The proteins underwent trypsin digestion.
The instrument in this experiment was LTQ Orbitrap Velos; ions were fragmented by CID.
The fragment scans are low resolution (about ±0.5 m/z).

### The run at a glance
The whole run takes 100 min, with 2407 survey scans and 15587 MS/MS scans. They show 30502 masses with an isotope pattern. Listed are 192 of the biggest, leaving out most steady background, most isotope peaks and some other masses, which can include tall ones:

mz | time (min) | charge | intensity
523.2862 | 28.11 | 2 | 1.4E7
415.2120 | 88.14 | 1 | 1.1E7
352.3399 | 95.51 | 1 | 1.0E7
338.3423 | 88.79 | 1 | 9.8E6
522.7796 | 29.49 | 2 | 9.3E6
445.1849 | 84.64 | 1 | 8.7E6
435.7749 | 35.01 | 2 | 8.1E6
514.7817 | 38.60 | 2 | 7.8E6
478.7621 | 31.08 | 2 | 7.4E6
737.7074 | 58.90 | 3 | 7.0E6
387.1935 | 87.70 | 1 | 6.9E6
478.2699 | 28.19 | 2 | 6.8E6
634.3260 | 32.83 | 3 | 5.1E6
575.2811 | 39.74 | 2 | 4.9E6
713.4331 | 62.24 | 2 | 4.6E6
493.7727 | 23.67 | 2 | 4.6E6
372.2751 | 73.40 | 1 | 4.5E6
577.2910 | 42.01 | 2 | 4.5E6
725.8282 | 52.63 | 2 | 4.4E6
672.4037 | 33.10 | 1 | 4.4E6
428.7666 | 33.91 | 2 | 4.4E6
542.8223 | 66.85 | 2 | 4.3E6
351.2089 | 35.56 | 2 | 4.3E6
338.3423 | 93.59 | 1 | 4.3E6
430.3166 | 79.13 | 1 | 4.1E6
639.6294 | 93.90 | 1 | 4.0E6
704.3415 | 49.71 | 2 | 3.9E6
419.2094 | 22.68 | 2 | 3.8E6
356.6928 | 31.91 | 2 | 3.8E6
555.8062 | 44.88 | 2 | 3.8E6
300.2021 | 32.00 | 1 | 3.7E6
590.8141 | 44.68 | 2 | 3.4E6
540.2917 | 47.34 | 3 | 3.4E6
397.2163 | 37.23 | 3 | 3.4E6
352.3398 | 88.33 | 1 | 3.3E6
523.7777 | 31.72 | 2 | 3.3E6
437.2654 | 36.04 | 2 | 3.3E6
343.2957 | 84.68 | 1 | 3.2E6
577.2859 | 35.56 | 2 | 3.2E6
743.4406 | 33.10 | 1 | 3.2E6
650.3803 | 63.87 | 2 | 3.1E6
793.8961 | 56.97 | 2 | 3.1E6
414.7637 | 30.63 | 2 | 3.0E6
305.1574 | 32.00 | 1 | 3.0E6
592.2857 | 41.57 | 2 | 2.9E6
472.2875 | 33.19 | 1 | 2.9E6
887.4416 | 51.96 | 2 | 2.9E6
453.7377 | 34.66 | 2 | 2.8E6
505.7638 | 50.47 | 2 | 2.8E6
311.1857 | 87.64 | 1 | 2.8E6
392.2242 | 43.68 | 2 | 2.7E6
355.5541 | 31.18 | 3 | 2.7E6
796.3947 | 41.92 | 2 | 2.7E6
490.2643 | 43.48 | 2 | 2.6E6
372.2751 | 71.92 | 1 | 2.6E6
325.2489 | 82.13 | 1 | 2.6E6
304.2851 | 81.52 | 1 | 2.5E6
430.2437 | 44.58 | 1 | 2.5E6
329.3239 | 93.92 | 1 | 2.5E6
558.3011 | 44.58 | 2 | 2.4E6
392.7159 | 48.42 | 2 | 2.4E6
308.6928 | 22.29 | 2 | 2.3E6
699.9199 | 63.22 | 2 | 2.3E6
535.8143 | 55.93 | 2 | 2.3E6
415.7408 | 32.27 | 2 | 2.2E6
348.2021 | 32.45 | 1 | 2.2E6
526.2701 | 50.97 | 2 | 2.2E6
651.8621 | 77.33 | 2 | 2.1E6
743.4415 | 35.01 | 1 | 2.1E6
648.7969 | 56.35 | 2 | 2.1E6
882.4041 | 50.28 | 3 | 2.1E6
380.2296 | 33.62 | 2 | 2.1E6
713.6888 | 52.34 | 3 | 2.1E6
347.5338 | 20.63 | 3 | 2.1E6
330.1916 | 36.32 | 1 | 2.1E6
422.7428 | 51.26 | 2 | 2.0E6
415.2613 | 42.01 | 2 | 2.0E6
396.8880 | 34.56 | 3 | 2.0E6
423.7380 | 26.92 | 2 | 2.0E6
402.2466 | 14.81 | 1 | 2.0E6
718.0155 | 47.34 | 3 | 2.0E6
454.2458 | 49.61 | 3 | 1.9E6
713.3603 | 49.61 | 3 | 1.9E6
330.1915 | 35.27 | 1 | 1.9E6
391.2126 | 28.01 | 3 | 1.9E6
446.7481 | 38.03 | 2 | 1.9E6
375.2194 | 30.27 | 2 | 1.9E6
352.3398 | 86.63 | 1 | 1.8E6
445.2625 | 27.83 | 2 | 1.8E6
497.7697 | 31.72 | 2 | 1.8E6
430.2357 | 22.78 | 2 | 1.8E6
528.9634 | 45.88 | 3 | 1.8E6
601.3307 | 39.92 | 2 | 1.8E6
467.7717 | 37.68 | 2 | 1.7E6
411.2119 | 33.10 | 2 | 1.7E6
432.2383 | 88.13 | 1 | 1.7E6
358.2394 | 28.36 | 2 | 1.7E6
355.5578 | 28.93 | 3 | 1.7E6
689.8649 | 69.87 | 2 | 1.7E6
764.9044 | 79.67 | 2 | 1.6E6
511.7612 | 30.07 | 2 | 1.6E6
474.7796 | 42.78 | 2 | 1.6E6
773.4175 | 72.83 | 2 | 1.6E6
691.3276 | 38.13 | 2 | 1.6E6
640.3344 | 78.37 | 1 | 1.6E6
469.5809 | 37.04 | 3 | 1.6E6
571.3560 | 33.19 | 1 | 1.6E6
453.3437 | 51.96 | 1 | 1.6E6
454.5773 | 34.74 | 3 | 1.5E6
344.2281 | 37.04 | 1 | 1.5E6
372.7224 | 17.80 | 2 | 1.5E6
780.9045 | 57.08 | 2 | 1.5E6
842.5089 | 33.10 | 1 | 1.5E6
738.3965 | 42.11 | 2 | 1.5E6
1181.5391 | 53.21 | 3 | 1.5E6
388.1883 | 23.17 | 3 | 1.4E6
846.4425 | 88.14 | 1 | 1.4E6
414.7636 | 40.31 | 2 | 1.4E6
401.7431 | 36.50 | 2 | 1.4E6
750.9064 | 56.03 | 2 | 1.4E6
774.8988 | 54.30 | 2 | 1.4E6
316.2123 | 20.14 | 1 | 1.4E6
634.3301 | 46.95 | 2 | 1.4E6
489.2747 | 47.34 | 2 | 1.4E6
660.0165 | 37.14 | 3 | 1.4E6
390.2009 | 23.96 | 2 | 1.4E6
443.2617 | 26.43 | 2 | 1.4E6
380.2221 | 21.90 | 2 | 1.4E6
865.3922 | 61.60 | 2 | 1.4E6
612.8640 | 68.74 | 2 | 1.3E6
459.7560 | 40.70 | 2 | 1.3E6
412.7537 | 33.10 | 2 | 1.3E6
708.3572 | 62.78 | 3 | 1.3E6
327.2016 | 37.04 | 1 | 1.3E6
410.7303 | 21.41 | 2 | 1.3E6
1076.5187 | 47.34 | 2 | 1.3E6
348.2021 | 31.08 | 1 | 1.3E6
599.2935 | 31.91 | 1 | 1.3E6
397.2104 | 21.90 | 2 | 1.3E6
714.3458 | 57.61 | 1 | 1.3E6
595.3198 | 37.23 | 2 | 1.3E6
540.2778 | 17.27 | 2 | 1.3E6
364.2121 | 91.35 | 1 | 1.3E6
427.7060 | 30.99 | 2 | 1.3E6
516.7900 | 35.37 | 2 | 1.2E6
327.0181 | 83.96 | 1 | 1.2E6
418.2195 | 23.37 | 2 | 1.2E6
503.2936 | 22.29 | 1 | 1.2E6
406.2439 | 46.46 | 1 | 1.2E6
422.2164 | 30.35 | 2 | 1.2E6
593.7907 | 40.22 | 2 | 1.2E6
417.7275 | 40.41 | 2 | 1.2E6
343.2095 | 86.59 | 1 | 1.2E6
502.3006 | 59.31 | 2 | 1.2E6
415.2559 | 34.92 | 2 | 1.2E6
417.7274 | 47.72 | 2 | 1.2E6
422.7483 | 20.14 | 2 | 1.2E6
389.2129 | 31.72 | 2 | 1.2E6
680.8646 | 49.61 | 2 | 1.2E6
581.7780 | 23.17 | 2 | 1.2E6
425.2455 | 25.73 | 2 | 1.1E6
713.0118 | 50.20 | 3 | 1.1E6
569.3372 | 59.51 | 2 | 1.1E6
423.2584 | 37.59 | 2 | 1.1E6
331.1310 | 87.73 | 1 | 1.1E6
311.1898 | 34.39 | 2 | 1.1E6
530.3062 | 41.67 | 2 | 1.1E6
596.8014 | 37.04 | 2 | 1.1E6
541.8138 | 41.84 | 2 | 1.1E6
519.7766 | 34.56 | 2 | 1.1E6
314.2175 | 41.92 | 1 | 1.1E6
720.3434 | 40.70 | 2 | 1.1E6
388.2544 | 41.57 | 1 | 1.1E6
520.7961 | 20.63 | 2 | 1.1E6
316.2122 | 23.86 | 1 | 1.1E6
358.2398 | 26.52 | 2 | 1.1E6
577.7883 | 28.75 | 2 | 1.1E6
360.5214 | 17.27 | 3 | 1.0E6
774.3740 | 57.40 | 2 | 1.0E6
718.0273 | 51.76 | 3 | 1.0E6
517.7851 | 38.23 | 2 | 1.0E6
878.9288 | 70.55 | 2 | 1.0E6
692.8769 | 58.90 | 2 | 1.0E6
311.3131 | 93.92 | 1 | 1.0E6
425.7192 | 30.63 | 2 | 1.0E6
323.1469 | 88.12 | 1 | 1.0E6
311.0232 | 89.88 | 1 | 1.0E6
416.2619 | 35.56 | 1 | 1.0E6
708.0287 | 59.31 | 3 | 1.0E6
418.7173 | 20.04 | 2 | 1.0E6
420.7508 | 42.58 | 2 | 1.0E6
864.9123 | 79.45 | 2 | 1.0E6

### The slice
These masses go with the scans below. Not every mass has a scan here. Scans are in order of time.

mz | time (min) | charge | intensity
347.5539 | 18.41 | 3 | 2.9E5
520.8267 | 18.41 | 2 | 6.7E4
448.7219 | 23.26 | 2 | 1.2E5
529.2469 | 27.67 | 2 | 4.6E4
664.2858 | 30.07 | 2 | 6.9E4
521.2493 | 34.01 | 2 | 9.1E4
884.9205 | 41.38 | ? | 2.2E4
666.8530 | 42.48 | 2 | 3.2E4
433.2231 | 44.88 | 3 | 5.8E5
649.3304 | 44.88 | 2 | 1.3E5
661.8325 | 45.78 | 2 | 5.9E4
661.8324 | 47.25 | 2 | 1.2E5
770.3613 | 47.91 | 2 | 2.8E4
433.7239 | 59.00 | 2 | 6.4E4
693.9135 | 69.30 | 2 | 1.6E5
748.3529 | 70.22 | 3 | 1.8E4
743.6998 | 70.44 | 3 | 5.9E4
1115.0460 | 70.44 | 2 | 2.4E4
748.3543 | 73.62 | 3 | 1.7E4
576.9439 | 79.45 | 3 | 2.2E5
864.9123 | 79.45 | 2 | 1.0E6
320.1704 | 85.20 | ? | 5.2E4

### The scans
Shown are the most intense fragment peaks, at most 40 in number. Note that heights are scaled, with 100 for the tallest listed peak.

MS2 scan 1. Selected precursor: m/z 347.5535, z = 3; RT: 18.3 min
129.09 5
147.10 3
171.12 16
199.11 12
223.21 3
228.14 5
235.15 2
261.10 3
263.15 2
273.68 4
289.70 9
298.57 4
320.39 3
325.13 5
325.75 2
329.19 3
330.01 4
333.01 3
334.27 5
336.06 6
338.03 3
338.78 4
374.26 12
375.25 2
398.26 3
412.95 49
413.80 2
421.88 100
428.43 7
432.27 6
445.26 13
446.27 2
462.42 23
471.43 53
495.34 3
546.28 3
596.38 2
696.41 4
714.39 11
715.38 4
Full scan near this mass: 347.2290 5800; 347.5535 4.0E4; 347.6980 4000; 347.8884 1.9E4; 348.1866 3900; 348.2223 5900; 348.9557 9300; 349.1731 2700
Candidate: VVKPATALNK [99%]
Explained peaks: 129.09 = y1-H2O, 147.10 = y1, 171.12 = a2, 199.11 = b2, 261.10 = y2, 273.68 = y5++, 289.70 = b6-H2O++, 334.27 = b7++, 374.26 = y3, 375.25 = y3 isotope, 412.95 = y8-H2O++, 421.88 = y8++, 445.26 = y4, 446.27 = y4 isotope, 462.42 = y9-H2O++, 471.43 = y9++, 495.34 = b5, 546.28 = y5, 596.38 = b6, 714.39 = y7, 715.38 = y7 isotope

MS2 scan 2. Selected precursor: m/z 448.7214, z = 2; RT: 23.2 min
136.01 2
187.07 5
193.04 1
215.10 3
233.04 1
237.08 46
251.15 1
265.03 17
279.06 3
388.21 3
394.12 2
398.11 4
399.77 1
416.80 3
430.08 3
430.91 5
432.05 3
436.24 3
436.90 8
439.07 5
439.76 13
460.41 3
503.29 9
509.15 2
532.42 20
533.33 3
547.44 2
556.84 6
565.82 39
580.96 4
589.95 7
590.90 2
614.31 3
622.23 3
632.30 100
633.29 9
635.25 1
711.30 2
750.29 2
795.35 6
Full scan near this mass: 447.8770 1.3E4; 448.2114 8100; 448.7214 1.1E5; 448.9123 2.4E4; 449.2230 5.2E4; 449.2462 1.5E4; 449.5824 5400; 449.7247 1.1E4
Candidate: TYEDIQK [99%]
Explained peaks: 136.01 = imm Y, 237.08 = a2, 265.03 = b2, 388.21 = y3, 394.12 = b3, 439.76 = precursor-H2O++, 503.29 = y4, 509.15 = b4, 614.31 = y5-H2O, 622.23 = b5, 632.30 = y5, 633.29 = y5 isotope, 750.29 = b6, 795.35 = y6

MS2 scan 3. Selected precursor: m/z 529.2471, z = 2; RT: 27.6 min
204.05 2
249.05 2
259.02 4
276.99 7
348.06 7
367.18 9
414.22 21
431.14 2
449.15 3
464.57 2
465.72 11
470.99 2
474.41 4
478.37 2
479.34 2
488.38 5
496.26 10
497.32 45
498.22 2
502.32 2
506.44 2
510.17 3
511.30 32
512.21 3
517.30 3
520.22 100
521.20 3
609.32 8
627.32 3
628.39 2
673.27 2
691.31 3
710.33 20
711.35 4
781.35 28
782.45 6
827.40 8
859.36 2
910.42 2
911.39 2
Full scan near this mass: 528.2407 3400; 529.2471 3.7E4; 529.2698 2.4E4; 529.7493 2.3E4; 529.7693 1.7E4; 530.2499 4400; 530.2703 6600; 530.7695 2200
Candidate: M[Oxidation]EATIEYGK [99%]
Explained peaks: 204.05 = y2, 249.05 = a2, 259.02 = b2-H2O, 276.99 = b2, 348.06 = b3, 367.18 = y3, 431.14 = b4-H2O, 449.15 = b4, 496.26 = y4, 520.22 = precursor-H2O++, 609.32 = y5, 673.27 = b6-H2O, 691.31 = b6, 710.33 = y6, 711.35 = y6 isotope, 781.35 = y7, 782.45 = y7 isotope, 910.42 = y8, 911.39 = b8

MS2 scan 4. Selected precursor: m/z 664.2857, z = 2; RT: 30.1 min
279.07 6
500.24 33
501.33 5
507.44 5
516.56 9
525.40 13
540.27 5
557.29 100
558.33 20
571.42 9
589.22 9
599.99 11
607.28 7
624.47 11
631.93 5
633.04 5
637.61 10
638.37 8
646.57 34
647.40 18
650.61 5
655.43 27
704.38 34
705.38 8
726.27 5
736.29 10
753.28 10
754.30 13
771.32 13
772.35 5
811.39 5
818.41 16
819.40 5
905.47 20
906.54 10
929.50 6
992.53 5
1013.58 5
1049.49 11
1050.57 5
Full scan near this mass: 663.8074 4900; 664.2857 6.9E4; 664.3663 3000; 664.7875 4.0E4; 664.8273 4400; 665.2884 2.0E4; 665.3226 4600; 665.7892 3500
Candidate: YDGSSNFGPNNR [99%]
Explained peaks: 279.07 = b2, 500.24 = y4, 501.33 = y4 isotope, 525.40 = y10++, 540.27 = y5-NH3, 557.29 = y5, 558.33 = y5 isotope, 607.28 = b6-NH3, 655.43 = precursor-H2O++, 704.38 = y6, 705.38 = y6 isotope, 753.28 = b7-H2O, 754.30 = b7-NH3, 771.32 = b7, 772.35 = b7 isotope, 811.39 = b8-NH3, 818.41 = y7, 819.40 = y7 isotope, 905.47 = y8, 906.54 = y8 isotope, 992.53 = y9, 1049.49 = y10, 1050.57 = y10 isotope

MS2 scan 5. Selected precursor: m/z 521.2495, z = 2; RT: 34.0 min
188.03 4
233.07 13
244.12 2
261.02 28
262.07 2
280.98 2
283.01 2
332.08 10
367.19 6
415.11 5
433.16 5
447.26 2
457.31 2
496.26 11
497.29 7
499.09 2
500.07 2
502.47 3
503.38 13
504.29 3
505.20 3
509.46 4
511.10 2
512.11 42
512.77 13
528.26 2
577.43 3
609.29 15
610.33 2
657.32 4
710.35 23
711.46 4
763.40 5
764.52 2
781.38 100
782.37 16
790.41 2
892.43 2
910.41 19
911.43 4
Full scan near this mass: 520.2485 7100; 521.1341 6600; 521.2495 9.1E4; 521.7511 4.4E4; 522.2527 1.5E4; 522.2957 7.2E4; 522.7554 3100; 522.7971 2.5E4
Relative to scan 3, this peptide measures about 16.00 Da lighter. The peaks in common include that scan's y3, y4, y5, y6, y7 and y8. Moved by the same mass: scan 3's b2 to 261.02, b3 to 332.08, b4 to 433.16.
Candidate: MEATIEYGK [99%]
Explained peaks: 233.07 = a2, 261.02 = b2, 332.08 = b3, 367.19 = y3, 415.11 = b4-H2O, 433.16 = b4, 496.26 = y4, 512.11 = precursor-H2O++, 528.26 = b5-H2O, 609.29 = y5, 610.33 = y5 isotope, 657.32 = b6-H2O, 710.35 = y6, 711.46 = y6 isotope, 763.40 = y7-H2O, 764.52 = y7-H2O isotope, 781.38 = y7, 782.37 = y7 isotope, 892.43 = y8-H2O, 910.41 = y8, 911.43 = y8 isotope

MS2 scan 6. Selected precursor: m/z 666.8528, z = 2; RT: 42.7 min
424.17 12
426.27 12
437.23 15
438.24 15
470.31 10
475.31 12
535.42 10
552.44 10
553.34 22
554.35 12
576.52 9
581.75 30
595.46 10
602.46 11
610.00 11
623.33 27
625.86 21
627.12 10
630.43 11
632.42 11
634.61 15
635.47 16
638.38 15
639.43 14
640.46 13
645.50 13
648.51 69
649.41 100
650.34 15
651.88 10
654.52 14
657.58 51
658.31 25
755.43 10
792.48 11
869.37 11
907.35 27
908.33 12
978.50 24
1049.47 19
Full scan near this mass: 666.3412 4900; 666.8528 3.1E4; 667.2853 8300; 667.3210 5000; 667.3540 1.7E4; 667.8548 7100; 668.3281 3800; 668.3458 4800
Candidate: GILAADESTGTIGK [98%]
Explained peaks: 426.27 = b5, 475.31 = y5, 581.75 = y12++, 638.38 = y13++, 657.58 = precursor-H2O++, 792.48 = y8, 907.35 = y9, 908.33 = y9 isotope, 978.50 = y10, 1049.47 = y11

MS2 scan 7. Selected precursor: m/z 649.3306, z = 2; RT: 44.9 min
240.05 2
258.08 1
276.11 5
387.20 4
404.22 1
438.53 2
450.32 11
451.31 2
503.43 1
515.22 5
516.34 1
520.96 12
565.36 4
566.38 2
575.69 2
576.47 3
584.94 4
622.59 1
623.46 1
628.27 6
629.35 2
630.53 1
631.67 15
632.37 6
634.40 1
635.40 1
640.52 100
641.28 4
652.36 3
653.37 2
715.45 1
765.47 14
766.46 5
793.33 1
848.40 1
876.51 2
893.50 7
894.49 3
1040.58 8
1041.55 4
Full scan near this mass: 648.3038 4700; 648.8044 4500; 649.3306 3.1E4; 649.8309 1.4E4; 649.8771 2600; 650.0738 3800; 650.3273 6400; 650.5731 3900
Candidate: EQFQLSDFKR [99%]
Explained peaks: 240.05 = b2-H2O, 387.20 = b3-H2O, 450.32 = y3, 451.31 = y3 isotope, 515.22 = b4-H2O, 520.96 = y8++, 565.36 = y4, 566.38 = y4 isotope, 584.94 = y9++, 628.27 = b5-H2O, 640.52 = precursor-H2O++, 652.36 = y5, 653.37 = y5 isotope, 765.47 = y6, 766.46 = y6 isotope, 848.40 = b7, 876.51 = y7-NH3, 893.50 = y7, 894.49 = y7 isotope, 1040.58 = y8, 1041.55 = y8 isotope

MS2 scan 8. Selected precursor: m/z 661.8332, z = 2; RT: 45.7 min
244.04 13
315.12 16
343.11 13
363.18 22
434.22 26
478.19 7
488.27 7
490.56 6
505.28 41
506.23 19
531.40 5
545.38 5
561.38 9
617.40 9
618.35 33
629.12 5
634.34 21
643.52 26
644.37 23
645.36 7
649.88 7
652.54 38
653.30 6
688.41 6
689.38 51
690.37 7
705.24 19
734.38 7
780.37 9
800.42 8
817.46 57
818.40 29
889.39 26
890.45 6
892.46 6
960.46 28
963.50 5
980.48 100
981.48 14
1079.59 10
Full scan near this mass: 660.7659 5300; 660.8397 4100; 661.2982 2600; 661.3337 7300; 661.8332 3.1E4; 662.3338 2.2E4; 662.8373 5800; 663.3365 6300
Candidate: AGDVYQALAASEK [99%]
Explained peaks: 244.04 = b3, 315.12 = a4, 343.11 = b4, 363.18 = y3, 434.22 = y4, 478.19 = a5, 505.28 = y5, 506.23 = b5, 531.40 = y10-H2O++, 618.35 = y6, 634.34 = b6, 652.54 = precursor-H2O++, 688.41 = b7-NH3, 689.38 = y7, 690.37 = y7 isotope, 705.24 = b7, 800.42 = b8-H2O or y8-NH3, 817.46 = y8, 818.40 = b8, 889.39 = b9, 890.45 = b9 isotope, 960.46 = b10, 963.50 = y9-NH3, 980.48 = y9, 981.48 = y9 isotope, 1079.59 = y10

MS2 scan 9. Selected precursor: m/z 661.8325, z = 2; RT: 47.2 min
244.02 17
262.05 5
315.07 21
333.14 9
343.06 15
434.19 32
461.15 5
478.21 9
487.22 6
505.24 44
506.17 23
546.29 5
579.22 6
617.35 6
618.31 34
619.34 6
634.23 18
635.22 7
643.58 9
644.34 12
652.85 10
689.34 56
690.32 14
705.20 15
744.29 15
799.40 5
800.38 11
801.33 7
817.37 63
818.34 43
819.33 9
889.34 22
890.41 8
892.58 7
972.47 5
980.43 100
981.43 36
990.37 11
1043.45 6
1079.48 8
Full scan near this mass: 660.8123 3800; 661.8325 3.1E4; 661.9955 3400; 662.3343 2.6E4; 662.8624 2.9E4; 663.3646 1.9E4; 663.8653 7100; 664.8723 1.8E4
The same precursor as scan 8, but 2 min later. The peaks in common include scan 8's b9, y4, y5, y6, y7, y8, y9 and y10.
Candidate: AGDVYQALAASEK [99%]
Explained peaks: 244.02 = b3, 315.07 = a4, 343.06 = b4, 434.19 = y4, 478.21 = a5, 487.22 = y5-H2O, 505.24 = y5, 506.17 = b5, 618.31 = y6, 619.34 = y6 isotope, 634.23 = b6, 635.22 = b6 isotope, 652.85 = precursor-H2O++, 689.34 = y7, 690.32 = y7 isotope, 705.20 = b7, 799.40 = y8-H2O, 800.38 = b8-H2O or y8-NH3, 817.37 = y8, 889.34 = b9, 890.41 = b9 isotope, 980.43 = y9, 981.43 = y9 isotope, 1079.48 = y10

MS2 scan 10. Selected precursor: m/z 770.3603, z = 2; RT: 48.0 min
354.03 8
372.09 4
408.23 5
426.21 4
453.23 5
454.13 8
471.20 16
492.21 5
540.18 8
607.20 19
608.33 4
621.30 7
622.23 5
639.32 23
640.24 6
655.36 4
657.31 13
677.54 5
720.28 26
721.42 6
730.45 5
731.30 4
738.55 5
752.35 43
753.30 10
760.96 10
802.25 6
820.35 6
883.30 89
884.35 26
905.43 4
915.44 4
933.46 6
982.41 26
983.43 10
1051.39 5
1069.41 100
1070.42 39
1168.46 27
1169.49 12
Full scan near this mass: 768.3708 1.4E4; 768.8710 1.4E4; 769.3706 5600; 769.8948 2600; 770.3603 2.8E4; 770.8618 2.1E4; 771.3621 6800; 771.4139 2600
Candidate: ADGQVSVYLDDETK [99%]
Explained peaks: 354.03 = b4-H2O, 372.09 = b4, 453.23 = b5-H2O, 454.13 = b5-NH3, 471.20 = b5, 492.21 = y4, 540.18 = b6-H2O, 607.20 = y5, 608.33 = y5 isotope, 639.32 = b7-H2O, 657.31 = b7, 720.28 = y6, 721.42 = y6 isotope, 802.25 = b8-H2O, 820.35 = b8, 883.30 = y7, 884.35 = y7 isotope, 905.43 = a9, 915.44 = b9-H2O, 933.46 = b9, 982.41 = y8, 983.43 = y8 isotope, 1051.39 = y9-H2O, 1069.41 = y9, 1070.42 = y9 isotope, 1168.46 = y10, 1169.49 = y10 isotope

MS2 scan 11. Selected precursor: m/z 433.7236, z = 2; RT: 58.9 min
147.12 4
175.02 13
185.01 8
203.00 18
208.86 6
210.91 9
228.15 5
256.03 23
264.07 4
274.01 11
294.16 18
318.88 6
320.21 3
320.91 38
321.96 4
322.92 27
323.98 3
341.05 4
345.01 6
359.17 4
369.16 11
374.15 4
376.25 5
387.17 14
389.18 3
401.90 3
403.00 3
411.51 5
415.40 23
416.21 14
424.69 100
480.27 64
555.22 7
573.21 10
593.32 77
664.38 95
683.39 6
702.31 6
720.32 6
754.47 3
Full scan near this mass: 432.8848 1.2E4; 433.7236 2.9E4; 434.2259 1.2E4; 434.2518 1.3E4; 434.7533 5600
Candidate: DSALWFK [99%]
Explained peaks: 147.12 = y1, 175.02 = a2, 185.01 = b2-H2O, 203.00 = b2, 256.03 = b3-H2O, 274.01 = b3, 294.16 = y2, 359.17 = a4, 369.16 = b4-H2O, 376.25 = y6++, 387.17 = b4, 424.69 = precursor-H2O++, 480.27 = y3, 555.22 = b5-H2O, 573.21 = b5, 593.32 = y4, 664.38 = y5, 702.31 = b6-H2O, 720.32 = b6

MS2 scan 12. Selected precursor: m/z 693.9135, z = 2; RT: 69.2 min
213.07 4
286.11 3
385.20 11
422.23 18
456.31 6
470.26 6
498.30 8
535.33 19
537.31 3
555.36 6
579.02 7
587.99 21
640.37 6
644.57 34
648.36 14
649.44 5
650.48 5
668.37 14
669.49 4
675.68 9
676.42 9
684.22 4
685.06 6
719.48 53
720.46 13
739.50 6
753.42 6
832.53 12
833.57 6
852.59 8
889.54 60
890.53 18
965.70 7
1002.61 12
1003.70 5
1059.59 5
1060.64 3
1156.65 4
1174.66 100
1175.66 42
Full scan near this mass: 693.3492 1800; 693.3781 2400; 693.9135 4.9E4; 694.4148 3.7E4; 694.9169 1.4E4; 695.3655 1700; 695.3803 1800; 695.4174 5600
Candidate: VIN[Deamidated]GLGIAILSTSK [98%]
Explained peaks: 213.07 = b2, 385.20 = b4, 422.23 = y4, 470.26 = a5, 498.30 = b5, 535.33 = y5, 537.31 = b6-H2O, 555.36 = b6, 579.02 = y12-H2O++, 587.99 = y12++, 640.37 = a7, 644.57 = y13++, 648.36 = y6, 649.44 = y6 isotope, 650.48 = b7-H2O, 668.37 = b7, 669.49 = b7 isotope, 685.06 = precursor-H2O++, 719.48 = y7, 720.46 = y7 isotope, 739.50 = b8, 832.53 = y8, 833.57 = y8 isotope, 852.59 = b9, 889.54 = y9, 890.53 = y9 isotope, 965.70 = b10, 1002.61 = y10, 1003.70 = y10 isotope, 1059.59 = y11, 1060.64 = y11 isotope, 1156.65 = y12-H2O, 1174.66 = y12, 1175.66 = y12 isotope

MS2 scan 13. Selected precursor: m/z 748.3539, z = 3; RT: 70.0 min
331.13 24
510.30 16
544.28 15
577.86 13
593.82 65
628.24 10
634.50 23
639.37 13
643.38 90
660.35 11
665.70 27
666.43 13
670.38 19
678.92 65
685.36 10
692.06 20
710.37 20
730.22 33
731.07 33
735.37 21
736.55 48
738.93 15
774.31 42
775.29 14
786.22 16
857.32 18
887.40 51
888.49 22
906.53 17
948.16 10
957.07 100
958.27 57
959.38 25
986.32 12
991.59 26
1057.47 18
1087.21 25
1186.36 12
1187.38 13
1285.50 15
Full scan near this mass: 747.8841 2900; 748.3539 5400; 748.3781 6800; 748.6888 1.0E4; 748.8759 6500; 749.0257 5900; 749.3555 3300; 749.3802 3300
Candidate: Q[Deamidated]MFEAEGYEVVAINDLTSPK selected as M+1 [50%]; alternatively Q[Deamidated]MFEAEGYEVVAIN[Deamidated]DLTSPK [10%]
Explained peaks, assuming the first: 331.13 = y3, 643.38 = y12++, 660.35 = y6, 774.31 = y7, 775.29 = y7 isotope, 887.40 = y8, 888.49 = y8 isotope, 991.59 = y18++, 1057.47 = y10, 1285.50 = y12

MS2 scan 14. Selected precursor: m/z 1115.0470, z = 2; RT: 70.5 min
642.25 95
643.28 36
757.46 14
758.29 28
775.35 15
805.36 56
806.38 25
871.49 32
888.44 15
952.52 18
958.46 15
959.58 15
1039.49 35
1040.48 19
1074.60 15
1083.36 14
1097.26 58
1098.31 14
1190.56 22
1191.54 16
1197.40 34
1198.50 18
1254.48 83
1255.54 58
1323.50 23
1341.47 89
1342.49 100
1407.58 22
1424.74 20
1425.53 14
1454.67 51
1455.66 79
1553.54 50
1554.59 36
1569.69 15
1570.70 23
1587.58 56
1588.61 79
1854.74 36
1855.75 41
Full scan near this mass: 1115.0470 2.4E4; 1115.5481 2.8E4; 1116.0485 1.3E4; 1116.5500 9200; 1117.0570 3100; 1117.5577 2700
Candidate: DLYGNIVLSGGSTM[Oxidation]FPSIADR [90%]
Explained peaks: 758.29 = b7-NH3, 775.35 = b7, 805.36 = y7, 806.38 = y7 isotope, 888.44 = b8, 952.52 = y8, 958.46 = b9-NH3, 1197.40 = y11, 1198.50 = y11 isotope, 1254.48 = y12, 1255.54 = y12 isotope, 1323.50 = y13-H2O, 1341.47 = y13, 1407.58 = b14-NH3, 1424.74 = b14, 1454.67 = y14, 1553.54 = y15, 1554.59 = y15 isotope

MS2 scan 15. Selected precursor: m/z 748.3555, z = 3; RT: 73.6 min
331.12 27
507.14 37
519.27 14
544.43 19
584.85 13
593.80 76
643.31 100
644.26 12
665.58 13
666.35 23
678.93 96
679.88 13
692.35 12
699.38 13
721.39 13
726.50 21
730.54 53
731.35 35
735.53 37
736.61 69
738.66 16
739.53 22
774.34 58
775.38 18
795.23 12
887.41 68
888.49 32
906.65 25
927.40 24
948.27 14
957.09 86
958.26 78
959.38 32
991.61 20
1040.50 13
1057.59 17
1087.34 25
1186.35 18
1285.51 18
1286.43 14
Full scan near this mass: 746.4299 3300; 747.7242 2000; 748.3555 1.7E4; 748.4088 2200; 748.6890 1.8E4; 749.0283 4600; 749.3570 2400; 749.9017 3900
Candidate: no peptide assigned

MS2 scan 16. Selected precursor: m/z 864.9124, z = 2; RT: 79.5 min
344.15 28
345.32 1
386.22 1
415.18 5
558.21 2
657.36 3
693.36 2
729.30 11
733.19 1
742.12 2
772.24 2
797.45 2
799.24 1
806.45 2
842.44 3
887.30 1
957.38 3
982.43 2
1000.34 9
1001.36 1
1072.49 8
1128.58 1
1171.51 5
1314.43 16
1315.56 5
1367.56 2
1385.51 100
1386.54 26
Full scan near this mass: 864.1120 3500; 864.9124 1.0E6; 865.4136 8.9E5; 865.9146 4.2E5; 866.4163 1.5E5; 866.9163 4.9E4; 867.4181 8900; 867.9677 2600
Candidate: DVDDLVDDIKDAAPEV [99%]
Explained peaks: 344.15 = y3, 415.18 = y4, 558.21 = b5, 657.36 = b6, 729.30 = y7, 772.24 = b7, 842.44 = y8, 887.30 = b8, 957.38 = y9, 982.43 = b9-H2O, 1000.34 = b9, 1001.36 = b9 isotope, 1072.49 = y10, 1128.58 = b10, 1171.51 = y11, 1314.43 = b12, 1315.56 = b12 isotope, 1367.56 = b13-H2O, 1385.51 = b13, 1386.54 = b13 isotope

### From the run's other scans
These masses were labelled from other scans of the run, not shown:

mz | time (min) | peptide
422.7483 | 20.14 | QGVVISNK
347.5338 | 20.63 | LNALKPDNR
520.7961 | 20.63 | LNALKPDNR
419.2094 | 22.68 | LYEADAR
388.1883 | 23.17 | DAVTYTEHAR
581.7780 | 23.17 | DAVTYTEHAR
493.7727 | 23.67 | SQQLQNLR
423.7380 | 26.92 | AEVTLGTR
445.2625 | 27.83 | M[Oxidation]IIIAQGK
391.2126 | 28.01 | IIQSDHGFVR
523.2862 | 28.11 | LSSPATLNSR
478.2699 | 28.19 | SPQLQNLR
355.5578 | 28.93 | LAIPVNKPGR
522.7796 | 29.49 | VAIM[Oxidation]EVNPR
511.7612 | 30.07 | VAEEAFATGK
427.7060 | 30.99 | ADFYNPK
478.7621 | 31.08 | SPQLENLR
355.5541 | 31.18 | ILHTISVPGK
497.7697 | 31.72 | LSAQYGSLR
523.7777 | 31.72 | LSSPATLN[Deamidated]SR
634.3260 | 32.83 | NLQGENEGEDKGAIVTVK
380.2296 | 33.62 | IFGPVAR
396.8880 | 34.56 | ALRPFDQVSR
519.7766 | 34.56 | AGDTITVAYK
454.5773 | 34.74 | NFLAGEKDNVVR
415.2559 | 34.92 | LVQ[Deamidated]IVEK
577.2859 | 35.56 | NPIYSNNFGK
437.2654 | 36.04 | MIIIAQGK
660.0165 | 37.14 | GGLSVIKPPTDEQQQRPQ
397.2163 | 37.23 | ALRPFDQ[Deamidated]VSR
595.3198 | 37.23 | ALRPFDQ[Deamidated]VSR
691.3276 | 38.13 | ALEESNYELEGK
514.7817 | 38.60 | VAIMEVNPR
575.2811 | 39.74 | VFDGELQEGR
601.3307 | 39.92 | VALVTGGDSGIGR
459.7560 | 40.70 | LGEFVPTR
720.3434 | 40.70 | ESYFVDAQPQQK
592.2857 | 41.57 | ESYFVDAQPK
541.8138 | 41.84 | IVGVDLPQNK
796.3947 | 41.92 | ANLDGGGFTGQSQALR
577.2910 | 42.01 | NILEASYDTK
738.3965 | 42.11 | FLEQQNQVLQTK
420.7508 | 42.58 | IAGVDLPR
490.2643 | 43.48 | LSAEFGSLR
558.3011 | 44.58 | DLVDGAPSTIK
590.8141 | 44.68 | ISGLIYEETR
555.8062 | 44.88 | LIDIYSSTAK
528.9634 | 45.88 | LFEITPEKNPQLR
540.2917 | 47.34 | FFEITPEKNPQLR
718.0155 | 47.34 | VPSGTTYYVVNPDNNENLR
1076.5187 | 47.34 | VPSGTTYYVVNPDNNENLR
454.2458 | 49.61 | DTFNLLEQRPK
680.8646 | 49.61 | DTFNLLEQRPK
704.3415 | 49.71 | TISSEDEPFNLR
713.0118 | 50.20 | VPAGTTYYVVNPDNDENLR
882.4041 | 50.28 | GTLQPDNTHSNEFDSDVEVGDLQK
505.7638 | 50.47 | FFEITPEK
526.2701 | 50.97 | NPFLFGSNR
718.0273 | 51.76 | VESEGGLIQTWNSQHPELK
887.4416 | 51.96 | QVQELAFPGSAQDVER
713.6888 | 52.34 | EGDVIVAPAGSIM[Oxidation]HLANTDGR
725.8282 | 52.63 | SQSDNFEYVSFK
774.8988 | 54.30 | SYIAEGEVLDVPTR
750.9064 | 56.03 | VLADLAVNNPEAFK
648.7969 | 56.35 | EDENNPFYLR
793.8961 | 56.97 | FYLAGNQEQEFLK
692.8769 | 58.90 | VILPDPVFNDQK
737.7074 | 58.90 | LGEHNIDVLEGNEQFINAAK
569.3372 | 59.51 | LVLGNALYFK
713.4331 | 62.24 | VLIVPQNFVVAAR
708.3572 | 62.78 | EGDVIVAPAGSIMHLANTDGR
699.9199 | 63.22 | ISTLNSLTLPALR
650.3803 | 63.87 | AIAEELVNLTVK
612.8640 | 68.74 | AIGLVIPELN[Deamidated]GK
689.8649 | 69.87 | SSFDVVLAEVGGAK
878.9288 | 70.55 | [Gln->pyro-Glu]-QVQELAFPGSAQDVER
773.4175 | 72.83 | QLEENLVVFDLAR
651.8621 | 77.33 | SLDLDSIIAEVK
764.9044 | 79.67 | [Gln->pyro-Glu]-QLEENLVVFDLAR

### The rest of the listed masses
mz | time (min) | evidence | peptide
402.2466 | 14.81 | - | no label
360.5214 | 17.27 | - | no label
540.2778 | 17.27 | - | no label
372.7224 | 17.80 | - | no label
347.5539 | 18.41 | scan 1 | VVKPATALNK
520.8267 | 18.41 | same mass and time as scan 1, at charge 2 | VVKPATALNK
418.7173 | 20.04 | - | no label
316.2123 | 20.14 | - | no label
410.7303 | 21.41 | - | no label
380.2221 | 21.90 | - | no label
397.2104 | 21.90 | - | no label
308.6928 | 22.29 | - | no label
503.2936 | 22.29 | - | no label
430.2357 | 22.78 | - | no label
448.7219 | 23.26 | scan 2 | TYEDIQK
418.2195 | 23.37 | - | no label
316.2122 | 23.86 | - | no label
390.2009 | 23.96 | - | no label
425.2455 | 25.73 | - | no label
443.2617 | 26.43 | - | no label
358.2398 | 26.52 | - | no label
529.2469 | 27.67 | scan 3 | M[Oxidation]EATIEYGK
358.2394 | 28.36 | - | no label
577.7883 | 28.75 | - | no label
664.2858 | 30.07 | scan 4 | YDGSSNFGPNNR
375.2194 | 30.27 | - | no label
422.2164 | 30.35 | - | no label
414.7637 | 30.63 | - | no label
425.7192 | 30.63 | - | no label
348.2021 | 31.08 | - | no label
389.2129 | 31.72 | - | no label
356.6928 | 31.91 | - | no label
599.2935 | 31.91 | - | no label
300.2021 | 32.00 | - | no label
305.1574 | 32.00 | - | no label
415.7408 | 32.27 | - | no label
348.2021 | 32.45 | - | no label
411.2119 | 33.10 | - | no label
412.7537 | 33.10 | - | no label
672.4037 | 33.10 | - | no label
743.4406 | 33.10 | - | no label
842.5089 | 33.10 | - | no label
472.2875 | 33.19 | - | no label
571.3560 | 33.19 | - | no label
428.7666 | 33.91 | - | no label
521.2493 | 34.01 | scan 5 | MEATIEYGK
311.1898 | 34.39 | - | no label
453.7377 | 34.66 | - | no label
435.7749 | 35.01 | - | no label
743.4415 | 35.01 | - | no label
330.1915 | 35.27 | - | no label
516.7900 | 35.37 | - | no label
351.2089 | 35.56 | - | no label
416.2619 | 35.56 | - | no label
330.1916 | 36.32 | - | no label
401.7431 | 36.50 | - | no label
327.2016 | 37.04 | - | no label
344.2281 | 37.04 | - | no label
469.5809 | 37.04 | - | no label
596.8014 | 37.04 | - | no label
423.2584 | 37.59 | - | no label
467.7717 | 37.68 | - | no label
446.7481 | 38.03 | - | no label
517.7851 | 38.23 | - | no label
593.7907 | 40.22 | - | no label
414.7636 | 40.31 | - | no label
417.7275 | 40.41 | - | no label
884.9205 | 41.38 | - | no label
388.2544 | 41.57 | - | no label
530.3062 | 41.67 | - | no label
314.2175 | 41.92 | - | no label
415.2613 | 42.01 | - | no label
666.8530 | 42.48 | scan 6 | GILAADESTGTIGK
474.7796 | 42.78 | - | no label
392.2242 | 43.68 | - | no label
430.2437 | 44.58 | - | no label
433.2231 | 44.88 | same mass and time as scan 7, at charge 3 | EQFQLSDFKR
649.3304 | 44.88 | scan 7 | EQFQLSDFKR
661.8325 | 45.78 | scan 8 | AGDVYQALAASEK
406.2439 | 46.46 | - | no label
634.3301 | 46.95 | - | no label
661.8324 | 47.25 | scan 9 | AGDVYQALAASEK
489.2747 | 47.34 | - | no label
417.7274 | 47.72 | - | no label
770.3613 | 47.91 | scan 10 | ADGQVSVYLDDETK
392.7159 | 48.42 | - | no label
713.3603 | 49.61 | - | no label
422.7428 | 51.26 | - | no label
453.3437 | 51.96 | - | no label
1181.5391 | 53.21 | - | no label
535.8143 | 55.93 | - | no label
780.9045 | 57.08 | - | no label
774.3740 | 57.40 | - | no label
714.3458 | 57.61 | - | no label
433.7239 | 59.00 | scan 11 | DSALWFK
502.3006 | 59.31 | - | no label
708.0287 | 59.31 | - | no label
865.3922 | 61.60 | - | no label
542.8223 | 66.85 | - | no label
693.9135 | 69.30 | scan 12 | VIN[Deamidated]GLGIAILSTSK
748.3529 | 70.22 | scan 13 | Q[Deamidated]MFEAEGYEVVAINDLTSPK selected as M+1 (uncertain)
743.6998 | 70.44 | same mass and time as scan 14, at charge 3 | DLYGNIVLSGGSTM[Oxidation]FPSIADR
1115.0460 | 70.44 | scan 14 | DLYGNIVLSGGSTM[Oxidation]FPSIADR
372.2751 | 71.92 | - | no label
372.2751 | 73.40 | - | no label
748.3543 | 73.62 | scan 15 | no label
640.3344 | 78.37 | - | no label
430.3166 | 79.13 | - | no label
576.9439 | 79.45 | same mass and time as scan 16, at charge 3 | DVDDLVDDIKDAAPEV
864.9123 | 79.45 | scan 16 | DVDDLVDDIKDAAPEV
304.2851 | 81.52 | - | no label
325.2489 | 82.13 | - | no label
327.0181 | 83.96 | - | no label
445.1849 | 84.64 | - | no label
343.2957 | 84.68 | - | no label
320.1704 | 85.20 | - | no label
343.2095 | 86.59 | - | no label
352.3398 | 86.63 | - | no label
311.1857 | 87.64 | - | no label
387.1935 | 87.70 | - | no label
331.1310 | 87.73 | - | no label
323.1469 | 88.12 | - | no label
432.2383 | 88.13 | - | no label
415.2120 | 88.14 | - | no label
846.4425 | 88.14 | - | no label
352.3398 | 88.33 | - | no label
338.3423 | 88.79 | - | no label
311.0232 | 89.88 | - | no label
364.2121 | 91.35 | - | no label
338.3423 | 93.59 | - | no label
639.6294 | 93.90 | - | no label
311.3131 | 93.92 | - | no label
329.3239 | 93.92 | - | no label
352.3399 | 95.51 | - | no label